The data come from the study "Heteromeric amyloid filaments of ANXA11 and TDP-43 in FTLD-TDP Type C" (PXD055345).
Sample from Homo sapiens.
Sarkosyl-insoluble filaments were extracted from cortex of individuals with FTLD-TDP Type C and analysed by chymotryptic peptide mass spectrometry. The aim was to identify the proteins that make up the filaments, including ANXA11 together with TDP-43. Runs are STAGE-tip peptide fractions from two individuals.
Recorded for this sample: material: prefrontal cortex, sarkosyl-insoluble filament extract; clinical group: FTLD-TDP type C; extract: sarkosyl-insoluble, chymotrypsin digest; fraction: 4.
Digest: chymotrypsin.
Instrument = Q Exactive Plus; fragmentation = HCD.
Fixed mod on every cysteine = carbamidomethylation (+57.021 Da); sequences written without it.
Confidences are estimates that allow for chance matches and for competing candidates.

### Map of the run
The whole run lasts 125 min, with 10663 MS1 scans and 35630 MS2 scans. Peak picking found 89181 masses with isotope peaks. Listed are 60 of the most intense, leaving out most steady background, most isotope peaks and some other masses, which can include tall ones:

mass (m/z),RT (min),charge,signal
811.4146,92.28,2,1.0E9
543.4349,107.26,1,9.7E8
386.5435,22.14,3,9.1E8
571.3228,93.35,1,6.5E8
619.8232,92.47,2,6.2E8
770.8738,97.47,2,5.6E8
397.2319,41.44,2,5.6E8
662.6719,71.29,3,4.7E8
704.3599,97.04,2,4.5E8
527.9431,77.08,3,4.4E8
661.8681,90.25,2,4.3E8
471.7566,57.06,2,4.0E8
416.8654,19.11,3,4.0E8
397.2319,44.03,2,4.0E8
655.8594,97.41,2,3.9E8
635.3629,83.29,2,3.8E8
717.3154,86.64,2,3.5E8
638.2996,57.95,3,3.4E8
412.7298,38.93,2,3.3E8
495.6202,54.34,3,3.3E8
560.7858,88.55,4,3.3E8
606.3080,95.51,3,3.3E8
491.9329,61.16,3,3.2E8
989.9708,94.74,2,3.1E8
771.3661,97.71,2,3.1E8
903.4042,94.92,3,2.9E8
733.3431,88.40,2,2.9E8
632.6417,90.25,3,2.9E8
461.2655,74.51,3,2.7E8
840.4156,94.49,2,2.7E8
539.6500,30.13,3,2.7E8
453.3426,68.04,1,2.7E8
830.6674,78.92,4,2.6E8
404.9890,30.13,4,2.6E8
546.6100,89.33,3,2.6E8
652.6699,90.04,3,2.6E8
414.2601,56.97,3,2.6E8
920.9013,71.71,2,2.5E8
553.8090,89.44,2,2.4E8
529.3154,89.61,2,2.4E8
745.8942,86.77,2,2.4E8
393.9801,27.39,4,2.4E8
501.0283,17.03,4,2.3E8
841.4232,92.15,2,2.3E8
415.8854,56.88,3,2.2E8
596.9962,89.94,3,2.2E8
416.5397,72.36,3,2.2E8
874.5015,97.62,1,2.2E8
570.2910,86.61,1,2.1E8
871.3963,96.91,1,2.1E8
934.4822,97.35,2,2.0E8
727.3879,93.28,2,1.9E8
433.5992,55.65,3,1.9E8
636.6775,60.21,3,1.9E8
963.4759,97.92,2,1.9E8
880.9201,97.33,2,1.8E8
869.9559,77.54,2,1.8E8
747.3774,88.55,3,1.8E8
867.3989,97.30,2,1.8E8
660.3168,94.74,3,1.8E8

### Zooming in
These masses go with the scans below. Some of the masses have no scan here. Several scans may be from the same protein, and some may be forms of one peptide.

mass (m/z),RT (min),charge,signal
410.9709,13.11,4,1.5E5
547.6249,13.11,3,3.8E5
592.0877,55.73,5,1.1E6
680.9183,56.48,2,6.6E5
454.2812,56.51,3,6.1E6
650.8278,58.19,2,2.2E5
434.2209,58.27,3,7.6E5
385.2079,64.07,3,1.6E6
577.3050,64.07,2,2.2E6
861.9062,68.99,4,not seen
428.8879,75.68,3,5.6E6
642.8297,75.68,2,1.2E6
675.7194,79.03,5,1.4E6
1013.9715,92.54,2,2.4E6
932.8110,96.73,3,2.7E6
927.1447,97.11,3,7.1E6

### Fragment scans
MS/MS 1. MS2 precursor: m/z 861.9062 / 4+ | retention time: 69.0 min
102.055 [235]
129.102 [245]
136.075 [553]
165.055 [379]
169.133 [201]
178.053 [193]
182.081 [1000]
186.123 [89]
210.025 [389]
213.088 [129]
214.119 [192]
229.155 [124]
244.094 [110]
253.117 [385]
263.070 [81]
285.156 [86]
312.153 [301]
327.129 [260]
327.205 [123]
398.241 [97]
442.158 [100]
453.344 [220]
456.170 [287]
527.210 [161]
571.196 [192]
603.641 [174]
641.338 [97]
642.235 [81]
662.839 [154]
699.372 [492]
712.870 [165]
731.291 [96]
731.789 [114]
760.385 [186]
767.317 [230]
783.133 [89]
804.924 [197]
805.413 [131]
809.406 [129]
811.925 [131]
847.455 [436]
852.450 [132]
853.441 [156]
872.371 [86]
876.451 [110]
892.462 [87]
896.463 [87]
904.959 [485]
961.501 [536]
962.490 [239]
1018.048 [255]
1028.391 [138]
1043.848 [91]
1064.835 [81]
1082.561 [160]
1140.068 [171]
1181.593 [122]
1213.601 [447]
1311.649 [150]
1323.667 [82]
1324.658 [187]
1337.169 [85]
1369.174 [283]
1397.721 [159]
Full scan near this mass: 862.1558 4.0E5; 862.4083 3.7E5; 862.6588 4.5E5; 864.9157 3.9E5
Identified fragments:
y(1) +Y: 182.081
y(2) +A: 253.117
b(13): 1397.721
b(13)^2+: 699.372
b(15)^2+ +PQ: 811.925
b(16)^2+ +E: 876.451
b(17)^2+ +G: 904.959
b(17)^3+: 603.641
b(18)^2+ +I: 961.501
b(18)^3+: 641.338
b(19)^2+ +L: 1018.048
b(20)^2+ +E: 1082.561
b(21)^2+ +D: 1140.068
b(21)^3+: 760.385
b(22)^2+ +M[+15.9949]: 1213.601
b(22)^3+: 809.406
b(24)^2+ +PV: 1311.649
b(25)^2+ +D: 1369.174
b(29)^3+: 1064.835
GK internal: 186.123
DP internal: 213.088
DQ internal: 244.094
DM[+15.9949] internal: 263.070
PVD internal: 312.153
PDN internal: 327.129
DPDN internal: 442.158
PDNE internal: 456.170
PDNEA internal: 527.210
E immonium: 102.055
Y immonium: 136.075
Best match: VKKDQLGKNEEGAPQEGILEDM[+15.9949]PVDPDNEAY (90%)

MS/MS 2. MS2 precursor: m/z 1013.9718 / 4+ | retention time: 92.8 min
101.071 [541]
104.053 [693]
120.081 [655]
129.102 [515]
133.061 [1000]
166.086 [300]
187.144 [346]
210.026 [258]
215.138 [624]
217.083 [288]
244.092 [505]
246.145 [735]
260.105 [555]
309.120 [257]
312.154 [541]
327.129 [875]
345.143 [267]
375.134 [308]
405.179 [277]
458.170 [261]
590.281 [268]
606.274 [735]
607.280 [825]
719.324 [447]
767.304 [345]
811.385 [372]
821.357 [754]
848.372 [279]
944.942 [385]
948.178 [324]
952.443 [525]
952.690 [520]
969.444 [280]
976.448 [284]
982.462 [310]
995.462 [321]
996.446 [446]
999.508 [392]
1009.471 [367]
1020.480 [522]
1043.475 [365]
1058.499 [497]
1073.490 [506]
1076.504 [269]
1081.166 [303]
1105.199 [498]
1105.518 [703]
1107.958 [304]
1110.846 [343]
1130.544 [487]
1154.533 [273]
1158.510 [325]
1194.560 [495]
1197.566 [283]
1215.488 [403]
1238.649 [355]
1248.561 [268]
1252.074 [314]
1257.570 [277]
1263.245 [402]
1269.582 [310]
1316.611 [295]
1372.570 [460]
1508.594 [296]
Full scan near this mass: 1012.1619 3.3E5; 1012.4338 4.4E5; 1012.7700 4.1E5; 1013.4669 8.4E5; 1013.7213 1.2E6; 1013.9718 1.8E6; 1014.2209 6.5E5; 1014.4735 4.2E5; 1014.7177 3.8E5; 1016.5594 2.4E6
Identified fragments: nothing assigned
Best match: unidentified

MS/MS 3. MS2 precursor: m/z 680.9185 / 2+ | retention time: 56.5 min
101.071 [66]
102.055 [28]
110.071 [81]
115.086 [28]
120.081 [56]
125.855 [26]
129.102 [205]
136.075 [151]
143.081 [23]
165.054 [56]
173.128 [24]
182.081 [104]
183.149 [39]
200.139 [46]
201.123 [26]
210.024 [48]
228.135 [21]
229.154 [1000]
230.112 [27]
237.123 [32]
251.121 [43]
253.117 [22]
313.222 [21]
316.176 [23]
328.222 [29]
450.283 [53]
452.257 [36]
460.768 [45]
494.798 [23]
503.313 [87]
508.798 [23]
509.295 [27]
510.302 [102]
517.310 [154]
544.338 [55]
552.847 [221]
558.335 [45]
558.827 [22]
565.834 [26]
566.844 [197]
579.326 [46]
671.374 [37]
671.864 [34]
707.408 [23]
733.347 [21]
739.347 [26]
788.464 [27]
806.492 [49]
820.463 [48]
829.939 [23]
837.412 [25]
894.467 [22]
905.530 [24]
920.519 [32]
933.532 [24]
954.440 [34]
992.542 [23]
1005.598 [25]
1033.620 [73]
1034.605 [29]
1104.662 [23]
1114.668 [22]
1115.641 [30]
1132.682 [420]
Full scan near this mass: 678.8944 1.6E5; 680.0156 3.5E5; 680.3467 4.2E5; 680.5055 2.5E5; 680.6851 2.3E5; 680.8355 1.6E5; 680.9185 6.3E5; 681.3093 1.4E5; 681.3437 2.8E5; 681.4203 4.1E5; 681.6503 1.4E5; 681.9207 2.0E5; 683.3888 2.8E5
Identified fragments:
y(2) +PL: 229.154
y(3) +V: 328.222
b(2) +KA: 200.139
b(3) +L: 313.222
b(4) +H: 450.283
b(5) +E: 579.326
b(7) +KV: 806.492
b(8) +N: 920.519
b(8)^2+: 460.768
b(9) +I: 1033.620
b(9)^2+: 517.310
b(10) +V: 1132.682
b(10)^2+: 566.844
b(8)-NH3^2+: 452.257
b(9)-NH3^2+: 508.798
b(10)-H2O: 1114.668
b(10)-NH3: 1115.641
b(10)-NH3^2+: 558.335
NI internal: 228.135
E immonium: 102.055
H immonium: 110.071
b(9)-NH3^2+ isotope: 509.295
Best match: KALHEKVNIVPL (99%)

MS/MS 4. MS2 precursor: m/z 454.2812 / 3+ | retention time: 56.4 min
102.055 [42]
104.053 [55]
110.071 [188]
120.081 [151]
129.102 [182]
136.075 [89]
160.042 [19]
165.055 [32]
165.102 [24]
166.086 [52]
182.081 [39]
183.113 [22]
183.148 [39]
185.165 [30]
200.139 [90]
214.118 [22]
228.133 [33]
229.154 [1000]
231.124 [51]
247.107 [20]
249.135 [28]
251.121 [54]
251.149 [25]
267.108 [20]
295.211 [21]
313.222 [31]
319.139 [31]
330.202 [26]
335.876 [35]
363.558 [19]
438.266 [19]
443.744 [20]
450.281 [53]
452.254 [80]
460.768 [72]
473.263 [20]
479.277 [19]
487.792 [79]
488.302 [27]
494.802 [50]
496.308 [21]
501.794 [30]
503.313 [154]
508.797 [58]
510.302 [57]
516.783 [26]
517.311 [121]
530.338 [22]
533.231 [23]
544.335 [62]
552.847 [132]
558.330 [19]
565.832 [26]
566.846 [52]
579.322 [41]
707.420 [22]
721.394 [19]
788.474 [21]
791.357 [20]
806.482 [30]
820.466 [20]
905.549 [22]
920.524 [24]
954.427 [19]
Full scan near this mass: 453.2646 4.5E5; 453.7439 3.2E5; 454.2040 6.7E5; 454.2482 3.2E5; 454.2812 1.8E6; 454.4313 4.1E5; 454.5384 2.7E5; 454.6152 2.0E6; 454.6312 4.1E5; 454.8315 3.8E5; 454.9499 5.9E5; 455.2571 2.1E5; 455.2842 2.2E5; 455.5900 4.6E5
Same neutral mass as scan 3, in a different charge state and at about the same time. Recurring here: scan 3's b(4), b(5), b(7), b(8), b(8)^2+, b(9)^2+, b(10)^2+ and y(2).
Identified fragments:
y(2) +PL: 229.154
b(2) +KA: 200.139
b(3) +L: 313.222
b(4) +H: 450.281
b(5) +E: 579.322
b(6) +K: 707.420
b(7) +V: 806.482
b(8) +N: 920.524
b(8)^2+: 460.768
b(9)^2+ +I: 517.311
b(10)^2+ +V: 566.846
b(2)-NH3: 183.113
b(3)-H2O: 295.211
b(7)-H2O: 788.474
b(8)-NH3^2+: 452.254
b(9)-NH3^2+: 508.797
b(10)-NH3^2+: 558.330
VN internal: 214.118
NI internal: 228.133
LH internal: 251.149
HE internal: 267.108
E immonium: 102.055
H immonium: 110.071
Best match: KALHEKVNIVPL (99%)

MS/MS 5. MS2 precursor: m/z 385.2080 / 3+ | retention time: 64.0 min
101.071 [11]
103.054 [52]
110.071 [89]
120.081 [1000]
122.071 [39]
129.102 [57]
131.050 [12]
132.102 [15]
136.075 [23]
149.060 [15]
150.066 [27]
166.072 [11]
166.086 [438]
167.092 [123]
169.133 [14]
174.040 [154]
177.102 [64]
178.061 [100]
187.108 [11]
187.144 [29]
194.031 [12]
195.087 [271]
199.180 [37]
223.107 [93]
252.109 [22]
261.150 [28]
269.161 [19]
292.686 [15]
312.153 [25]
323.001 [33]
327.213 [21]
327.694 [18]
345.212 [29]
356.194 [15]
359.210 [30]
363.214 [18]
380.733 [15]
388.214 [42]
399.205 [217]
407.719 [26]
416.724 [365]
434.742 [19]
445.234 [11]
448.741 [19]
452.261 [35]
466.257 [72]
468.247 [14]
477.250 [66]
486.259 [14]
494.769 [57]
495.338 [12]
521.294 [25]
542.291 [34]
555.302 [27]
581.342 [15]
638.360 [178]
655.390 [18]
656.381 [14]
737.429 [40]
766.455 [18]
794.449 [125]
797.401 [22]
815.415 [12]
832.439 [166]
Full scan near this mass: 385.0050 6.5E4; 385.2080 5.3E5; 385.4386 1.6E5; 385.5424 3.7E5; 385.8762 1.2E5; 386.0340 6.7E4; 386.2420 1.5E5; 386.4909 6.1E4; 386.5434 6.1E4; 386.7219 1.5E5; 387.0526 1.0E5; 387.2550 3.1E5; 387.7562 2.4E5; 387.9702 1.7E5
Identified fragments:
y(1) +F: 166.086
y(2) +G: 223.107
b(2) +GH: 195.087
b(3) +G: 252.109
b(5) +LR: 521.294
b(5)^2+: 261.150
b(7)^2+ +PV: 359.210
b(8) +D: 832.439
b(8)^2+: 416.724
b(9)^2+ +V: 466.257
b(10)^2+ +G: 494.769
b(8)-NH3: 815.415
b(8)-H2O^2+: 407.719
b(10)-NH3^2+: 486.259
a(2): 167.092
PVD internal: 312.153
GLR internal: 327.213
PVDVG internal: 468.247
H immonium: 110.071
F immonium: 120.081
Best match: GHGLRPVDVGF (99%)

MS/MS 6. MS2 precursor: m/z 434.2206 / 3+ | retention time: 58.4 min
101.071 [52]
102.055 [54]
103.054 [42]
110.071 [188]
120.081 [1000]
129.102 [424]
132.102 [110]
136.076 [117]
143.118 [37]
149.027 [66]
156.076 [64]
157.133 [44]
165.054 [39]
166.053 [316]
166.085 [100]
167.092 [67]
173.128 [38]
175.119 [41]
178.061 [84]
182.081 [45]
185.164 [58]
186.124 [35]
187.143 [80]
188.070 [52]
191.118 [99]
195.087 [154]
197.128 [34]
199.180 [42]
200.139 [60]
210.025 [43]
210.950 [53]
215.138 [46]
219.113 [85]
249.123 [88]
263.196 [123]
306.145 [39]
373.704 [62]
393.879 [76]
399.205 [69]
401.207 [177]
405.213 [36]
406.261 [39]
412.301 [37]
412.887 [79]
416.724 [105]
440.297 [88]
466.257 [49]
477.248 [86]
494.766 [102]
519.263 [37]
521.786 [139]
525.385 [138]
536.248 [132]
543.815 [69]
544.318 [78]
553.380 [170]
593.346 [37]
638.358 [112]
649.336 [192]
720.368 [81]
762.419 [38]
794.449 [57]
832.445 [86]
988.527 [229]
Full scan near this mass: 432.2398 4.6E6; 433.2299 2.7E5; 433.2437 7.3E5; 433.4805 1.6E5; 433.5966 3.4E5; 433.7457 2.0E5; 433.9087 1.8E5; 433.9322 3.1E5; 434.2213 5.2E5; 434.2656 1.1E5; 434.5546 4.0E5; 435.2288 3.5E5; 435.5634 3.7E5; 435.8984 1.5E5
Compared with scan 5, this peptide measures about 147.04 Da heavier. Shared peaks include that scan's b(2), b(8), b(8)^2+, b(9)^2+ and b(10)^2+.
Identified fragments:
y(1) +M[+15.9949]: 166.053
b(2) +GH: 195.087
b(8): 832.445
b(8)^2+: 416.724
b(9)^2+ +V: 466.257
b(10) +G: 988.527
b(10)^2+: 494.766
y(1)-CH4SO: 102.055
y(2)-CH4SO: 249.123
y(3)-CH4SO: 306.145
y(4)-CH4SO: 405.213
a(2): 167.092
prec-CH4SO^3+: 412.887
H immonium: 110.071
F immonium: 120.081
Best match: GHGLRPVDVGFM[+15.9949] (85%)

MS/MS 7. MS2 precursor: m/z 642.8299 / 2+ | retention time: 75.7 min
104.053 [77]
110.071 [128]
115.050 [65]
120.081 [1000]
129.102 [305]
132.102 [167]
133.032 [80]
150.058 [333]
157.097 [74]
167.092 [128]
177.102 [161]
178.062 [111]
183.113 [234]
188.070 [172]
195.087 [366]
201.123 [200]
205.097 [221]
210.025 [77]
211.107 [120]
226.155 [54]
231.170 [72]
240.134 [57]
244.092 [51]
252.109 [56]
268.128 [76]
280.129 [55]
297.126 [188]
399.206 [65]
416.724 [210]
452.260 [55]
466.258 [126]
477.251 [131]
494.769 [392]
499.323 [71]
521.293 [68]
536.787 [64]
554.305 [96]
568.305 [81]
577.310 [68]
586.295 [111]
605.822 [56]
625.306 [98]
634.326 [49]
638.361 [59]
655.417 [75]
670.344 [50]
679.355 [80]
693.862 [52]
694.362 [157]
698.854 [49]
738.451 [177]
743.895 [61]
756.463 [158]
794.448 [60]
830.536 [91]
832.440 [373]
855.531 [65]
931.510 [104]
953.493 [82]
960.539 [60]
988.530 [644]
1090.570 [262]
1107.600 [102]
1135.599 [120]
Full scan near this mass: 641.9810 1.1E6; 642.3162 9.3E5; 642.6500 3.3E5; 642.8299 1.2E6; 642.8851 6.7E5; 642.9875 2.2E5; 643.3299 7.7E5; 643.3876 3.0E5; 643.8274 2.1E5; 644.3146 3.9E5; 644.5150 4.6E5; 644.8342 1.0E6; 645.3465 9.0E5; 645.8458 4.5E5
Against scan 6, this peptide measures about 15.99 Da lighter. Shared peaks include that scan's b(2), b(8), b(8)^2+, b(9)^2+, b(10) and b(10)^2+. Shifted by that mass: scan 6's y(1) to 150.058.
Identified fragments:
y(1) +M: 150.058
y(2) +F: 297.126
y(10): 1090.570
b(2) +GH: 195.087
b(3) +G: 252.109
b(5) +LR: 521.293
b(8) +PVD: 832.440
b(8)^2+: 416.724
b(9) +V: 931.510
b(9)^2+: 466.258
b(10) +G: 988.530
b(10)^2+: 494.769
b(11) +F: 1135.599
b(11)^2+: 568.305
y(10)-H2O^2+: 536.787
a(2): 167.092
a(10): 960.539
a(11): 1107.600
VG-CO internal: 129.102
VG internal: 157.097
GF-CO internal: 177.102
GF internal: 205.097
M immonium: 104.053
H immonium: 110.071
F immonium: 120.081
Best match: GHGLRPVDVGFM (99%)

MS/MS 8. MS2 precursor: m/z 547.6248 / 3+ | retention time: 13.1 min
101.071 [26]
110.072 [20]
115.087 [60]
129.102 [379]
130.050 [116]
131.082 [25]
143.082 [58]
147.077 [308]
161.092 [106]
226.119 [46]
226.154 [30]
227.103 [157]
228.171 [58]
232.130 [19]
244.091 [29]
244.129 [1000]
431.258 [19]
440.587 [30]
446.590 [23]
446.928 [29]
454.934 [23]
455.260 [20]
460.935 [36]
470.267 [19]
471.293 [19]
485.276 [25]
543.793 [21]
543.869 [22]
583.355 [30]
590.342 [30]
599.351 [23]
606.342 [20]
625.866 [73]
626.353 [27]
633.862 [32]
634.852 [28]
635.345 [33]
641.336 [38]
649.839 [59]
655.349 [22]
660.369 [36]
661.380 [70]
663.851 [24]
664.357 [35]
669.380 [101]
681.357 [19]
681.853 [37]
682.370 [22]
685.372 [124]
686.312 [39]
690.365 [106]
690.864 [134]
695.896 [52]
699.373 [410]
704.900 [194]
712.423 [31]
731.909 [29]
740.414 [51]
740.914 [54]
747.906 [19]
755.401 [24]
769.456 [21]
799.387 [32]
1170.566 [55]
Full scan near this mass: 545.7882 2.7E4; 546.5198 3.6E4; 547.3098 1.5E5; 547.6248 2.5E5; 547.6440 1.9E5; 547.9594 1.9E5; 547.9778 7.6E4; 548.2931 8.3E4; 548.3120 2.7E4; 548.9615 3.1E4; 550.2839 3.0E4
Identified fragments:
y(1) +Q: 147.077
y(2) +P: 244.129
y(11): 1170.566
b(2) +VK: 228.171
b(4) +KD: 471.293
b(5) +Q: 599.351
b(7) +LG: 769.456
b(11)^2+: 635.345
b(12)^2+ +G: 663.851
b(13)^2+ +A: 699.373
b(14)^2+ +P: 747.906
y(1)-NH3: 130.050
y(2)-H2O: 226.119
y(2)-NH3: 227.103
b(13)-H2O^2+: 690.365
b(13)-NH3^2+: 690.864
DQ internal: 244.091
KDQL internal: 485.276
Q immonium: 101.071
b(12)^2+ isotope: 664.357
Best match: VKKDQLGKNEEGAPQ (98%)

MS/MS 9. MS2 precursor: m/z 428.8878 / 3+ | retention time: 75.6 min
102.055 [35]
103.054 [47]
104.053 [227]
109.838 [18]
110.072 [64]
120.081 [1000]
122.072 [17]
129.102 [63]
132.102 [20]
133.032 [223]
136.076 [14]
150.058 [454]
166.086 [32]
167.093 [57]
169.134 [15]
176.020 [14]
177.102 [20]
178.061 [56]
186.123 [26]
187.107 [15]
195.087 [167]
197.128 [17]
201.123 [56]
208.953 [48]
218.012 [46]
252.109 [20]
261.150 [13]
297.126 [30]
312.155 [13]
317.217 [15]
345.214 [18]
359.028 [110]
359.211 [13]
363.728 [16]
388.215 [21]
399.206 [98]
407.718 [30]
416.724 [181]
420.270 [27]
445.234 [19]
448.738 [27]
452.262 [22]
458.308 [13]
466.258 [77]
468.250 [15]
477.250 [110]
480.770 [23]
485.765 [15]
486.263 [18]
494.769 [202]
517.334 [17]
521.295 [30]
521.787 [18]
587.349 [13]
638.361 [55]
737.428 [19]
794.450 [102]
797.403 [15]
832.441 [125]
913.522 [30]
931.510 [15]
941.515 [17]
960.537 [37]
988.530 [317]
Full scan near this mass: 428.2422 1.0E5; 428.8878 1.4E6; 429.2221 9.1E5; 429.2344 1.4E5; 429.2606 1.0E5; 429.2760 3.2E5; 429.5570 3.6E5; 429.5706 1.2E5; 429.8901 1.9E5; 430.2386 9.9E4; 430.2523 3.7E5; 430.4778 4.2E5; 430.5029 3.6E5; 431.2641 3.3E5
Same neutral mass as scan 7, at another charge and at about the same time. Shared peaks include that scan's b(8), b(8)^2+, b(9), b(9)^2+, b(10), b(10)^2+, y(1) and y(2).
Identified fragments:
y(1) +M: 150.058
y(2) +F: 297.126
b(2) +GH: 195.087
b(3) +G: 252.109
b(5) +LR: 521.295
b(5)^2+: 261.150
b(7)^2+ +PV: 359.211
b(8) +D: 832.441
b(8)^2+: 416.724
b(9) +V: 931.510
b(9)^2+: 466.258
b(10) +G: 988.530
b(10)^2+: 494.769
b(8)-H2O^2+: 407.718
b(10)-H2O^2+: 485.765
a(2): 167.093
a(10): 960.537
PV-CO internal: 169.134
PV internal: 197.128
PVD internal: 312.155
M immonium: 104.053
H immonium: 110.072
F immonium: 120.081
b(10)-H2O^2+ isotope: 486.263
Best match: GHGLRPVDVGFM (99%)

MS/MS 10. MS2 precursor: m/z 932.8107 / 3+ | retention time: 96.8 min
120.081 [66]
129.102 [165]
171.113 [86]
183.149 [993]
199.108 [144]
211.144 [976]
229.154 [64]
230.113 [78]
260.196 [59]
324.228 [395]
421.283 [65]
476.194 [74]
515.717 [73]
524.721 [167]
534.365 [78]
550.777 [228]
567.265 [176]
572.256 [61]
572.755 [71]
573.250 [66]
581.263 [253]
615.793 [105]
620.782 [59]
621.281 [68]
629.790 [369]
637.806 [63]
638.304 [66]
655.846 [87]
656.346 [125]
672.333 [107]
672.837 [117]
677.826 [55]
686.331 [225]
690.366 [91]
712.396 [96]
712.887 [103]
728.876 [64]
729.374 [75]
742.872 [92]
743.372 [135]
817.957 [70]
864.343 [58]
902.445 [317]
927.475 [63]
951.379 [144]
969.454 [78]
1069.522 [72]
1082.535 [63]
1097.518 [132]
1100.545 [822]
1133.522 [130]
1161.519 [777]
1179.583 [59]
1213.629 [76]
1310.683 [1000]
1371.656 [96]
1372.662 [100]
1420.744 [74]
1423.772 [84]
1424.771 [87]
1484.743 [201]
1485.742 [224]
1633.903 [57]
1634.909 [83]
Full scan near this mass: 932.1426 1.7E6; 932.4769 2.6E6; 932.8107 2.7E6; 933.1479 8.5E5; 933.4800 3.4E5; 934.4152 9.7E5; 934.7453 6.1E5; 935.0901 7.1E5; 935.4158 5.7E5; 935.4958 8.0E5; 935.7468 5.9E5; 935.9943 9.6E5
Identified fragments:
y(2) +KL: 260.196
y(6): 690.366
y(8) +PD: 902.445
y(10) +PT: 1100.545
y(10)^2+: 550.777
y(11) +L: 1213.629
y(12) +P: 1310.683
y(12)^2+: 655.846
y(13) +L: 1423.772
y(15) +PI: 1633.903
b(2) +TQ: 230.113
b(7): 864.343
b(8) +S: 951.379
b(8)^2+: 476.194
b(9)^2+ +P: 524.721
b(10) +I: 1161.519
b(10)^2+: 581.263
b(11)^2+ +P: 629.790
b(12) +I: 1371.656
b(12)^2+: 686.331
b(13) +L: 1484.743
b(13)^2+: 742.872
y(10)-H2O: 1082.535
b(9)-H2O^2+: 515.717
b(10)-CH4SO: 1097.518
b(10)-H2O^2+: 572.256
b(10)-NH3^2+: 572.755
b(11)-H2O^2+: 620.782
b(11)-NH3^2+: 621.281
b(13)-CH4SO: 1420.744
a(10): 1133.522
PT-CO internal: 171.113
PI-CO internal: 183.149
PT internal: 199.108
PI internal: 211.144
IPI internal: 324.228
PIPI internal: 421.283
PIPIL internal: 534.365
y(12)^2+ isotope: 656.346
b(13)^2+ isotope: 743.372
b(12) isotope: 1372.662
y(13) isotope: 1424.771
b(13) isotope: 1485.742
y(15) isotope: 1634.909
Best match: TQDSRM[+15.9949]ESPIPILPLPTPDAETEKL picked at isotope +2 (99%)

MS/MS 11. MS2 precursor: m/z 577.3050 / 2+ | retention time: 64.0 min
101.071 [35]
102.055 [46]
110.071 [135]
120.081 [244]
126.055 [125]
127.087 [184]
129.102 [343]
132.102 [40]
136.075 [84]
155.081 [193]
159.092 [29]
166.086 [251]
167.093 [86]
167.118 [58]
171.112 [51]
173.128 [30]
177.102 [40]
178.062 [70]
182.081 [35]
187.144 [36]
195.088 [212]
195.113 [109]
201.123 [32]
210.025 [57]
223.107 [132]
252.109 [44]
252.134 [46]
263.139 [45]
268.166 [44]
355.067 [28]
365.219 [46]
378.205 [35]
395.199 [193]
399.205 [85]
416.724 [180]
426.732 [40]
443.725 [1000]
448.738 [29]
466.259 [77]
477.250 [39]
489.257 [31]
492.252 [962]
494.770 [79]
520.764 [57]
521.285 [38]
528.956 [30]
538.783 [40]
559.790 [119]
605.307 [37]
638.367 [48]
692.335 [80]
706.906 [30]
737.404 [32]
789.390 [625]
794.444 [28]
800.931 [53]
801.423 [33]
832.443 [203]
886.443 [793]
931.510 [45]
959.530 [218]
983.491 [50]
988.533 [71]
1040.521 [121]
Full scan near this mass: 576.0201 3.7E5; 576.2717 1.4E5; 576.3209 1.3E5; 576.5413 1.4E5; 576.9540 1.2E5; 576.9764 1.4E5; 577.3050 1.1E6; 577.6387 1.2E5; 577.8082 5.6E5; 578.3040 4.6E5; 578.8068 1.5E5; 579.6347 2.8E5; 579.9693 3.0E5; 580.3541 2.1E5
Same neutral mass as scan 5, in a different charge state and at about the same time. Shared peaks include that scan's b(2), b(3), b(8), b(8)^2+, b(9)^2+, b(10)^2+, y(1) and y(2).
Identified fragments:
y(1) +F: 166.086
y(2) +G: 223.107
y(9): 959.530
b(2) +GH: 195.088
b(3) +G: 252.109
b(8): 832.443
b(8)^2+: 416.724
b(9) +V: 931.510
b(9)^2+: 466.259
b(10) +G: 988.533
b(10)^2+: 494.770
a(2): 167.093
H immonium: 110.071
F immonium: 120.081
Best match: GHGLRPVDVGF (90%)

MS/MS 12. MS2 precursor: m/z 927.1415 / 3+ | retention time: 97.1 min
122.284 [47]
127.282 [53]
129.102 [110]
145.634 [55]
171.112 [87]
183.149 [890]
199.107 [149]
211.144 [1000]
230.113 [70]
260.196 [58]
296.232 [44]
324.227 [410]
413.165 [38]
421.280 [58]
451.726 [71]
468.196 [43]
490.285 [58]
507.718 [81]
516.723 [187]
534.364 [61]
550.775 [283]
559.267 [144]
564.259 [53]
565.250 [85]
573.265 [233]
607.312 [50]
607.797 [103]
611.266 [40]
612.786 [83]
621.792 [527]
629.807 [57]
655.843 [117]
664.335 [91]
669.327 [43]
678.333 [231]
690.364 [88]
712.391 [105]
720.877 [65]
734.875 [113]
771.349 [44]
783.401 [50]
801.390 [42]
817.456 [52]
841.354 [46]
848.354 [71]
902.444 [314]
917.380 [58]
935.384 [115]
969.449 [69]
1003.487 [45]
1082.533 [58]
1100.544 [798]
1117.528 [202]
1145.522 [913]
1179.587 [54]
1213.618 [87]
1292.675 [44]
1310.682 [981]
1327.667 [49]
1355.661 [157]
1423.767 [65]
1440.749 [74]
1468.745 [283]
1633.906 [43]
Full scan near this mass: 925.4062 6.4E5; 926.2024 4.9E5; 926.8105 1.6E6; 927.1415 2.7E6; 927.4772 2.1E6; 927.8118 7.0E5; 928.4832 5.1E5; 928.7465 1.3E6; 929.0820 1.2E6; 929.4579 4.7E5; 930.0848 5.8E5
Identified fragments:
y(2) +KL: 260.196
y(4) +TE: 490.285
y(6) +AE: 690.364
y(8) +PD: 902.444
y(8)^2+: 451.726
y(9) +T: 1003.487
y(10) +P: 1100.544
y(10)^2+: 550.775
y(11) +L: 1213.618
y(11)^2+: 607.312
y(12) +P: 1310.682
y(12)^2+: 655.843
y(13) +L: 1423.767
y(13)^2+: 712.391
y(15) +PI: 1633.906
y(15)^2+: 817.456
b(2) +TQ: 230.113
b(7): 848.354
b(8) +S: 935.384
b(8)^2+: 468.196
b(9)^2+ +P: 516.723
b(10) +I: 1145.522
b(10)^2+: 573.265
b(11)^2+ +P: 621.792
b(12) +I: 1355.661
b(12)^2+: 678.333
b(13) +L: 1468.745
b(13)^2+: 734.875
b(14)^2+ +P: 783.401
y(10)-H2O: 1082.533
y(12)-H2O: 1292.675
b(8)-H2O: 917.380
b(9)-H2O^2+: 507.718
b(10)-H2O^2+: 564.259
b(11)-H2O^2+: 612.786
b(12)-H2O^2+: 669.327
a(10): 1117.528
a(12): 1327.667
a(13): 1440.749
PT-CO internal: 171.112
PI-CO internal: 183.149
PT internal: 199.107
PI internal: 211.144
IPI internal: 324.227
PDAE internal: 413.165
PIPI internal: 421.280
PIPIL internal: 534.364
PTPDAE internal: 611.266
Best match: TQDSRMESPIPILPLPTPDAETEKL picked at isotope +1 (99%)

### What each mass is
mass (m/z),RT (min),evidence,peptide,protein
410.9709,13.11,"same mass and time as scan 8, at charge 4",VKKDQLGKNEEGAPQ,SNCA
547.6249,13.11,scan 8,VKKDQLGKNEEGAPQ,SNCA
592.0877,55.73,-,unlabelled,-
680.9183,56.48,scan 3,KALHEKVNIVPL,SEPTIN5
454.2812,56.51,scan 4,KALHEKVNIVPL,SEPTIN5
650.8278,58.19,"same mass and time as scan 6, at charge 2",GHGLRPVDVGFM[+15.9949],SEPTIN5
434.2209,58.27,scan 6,GHGLRPVDVGFM[+15.9949],SEPTIN5
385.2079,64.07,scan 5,GHGLRPVDVGF,SEPTIN5
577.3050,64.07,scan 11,GHGLRPVDVGF,SEPTIN5
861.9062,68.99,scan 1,VKKDQLGKNEEGAPQEGILEDM[+15.9949]PVDPDNEAY,SNCA
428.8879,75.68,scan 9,GHGLRPVDVGFM,SEPTIN5
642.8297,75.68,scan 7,GHGLRPVDVGFM,SEPTIN5
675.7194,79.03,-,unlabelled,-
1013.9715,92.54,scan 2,unlabelled,-
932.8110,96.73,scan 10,TQDSRM[+15.9949]ESPIPILPLPTPDAETEKL picked at isotope +2,SEPTIN5
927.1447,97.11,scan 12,TQDSRMESPIPILPLPTPDAETEKL picked at isotope +1,SEPTIN5

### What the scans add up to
- Scans 1 and 8: 2 peptides of Alpha-synuclein (SNCA, P37840). These scans cover residues 95-125 of its 140 residues.
- Scans 3, 4, 5, 6, 7, 9, 10, 11 and 12: 4 peptides of Septin-5 (SEPTIN5, Q99719). These scans cover residues 164-187 and 320-344 of its 369 residues.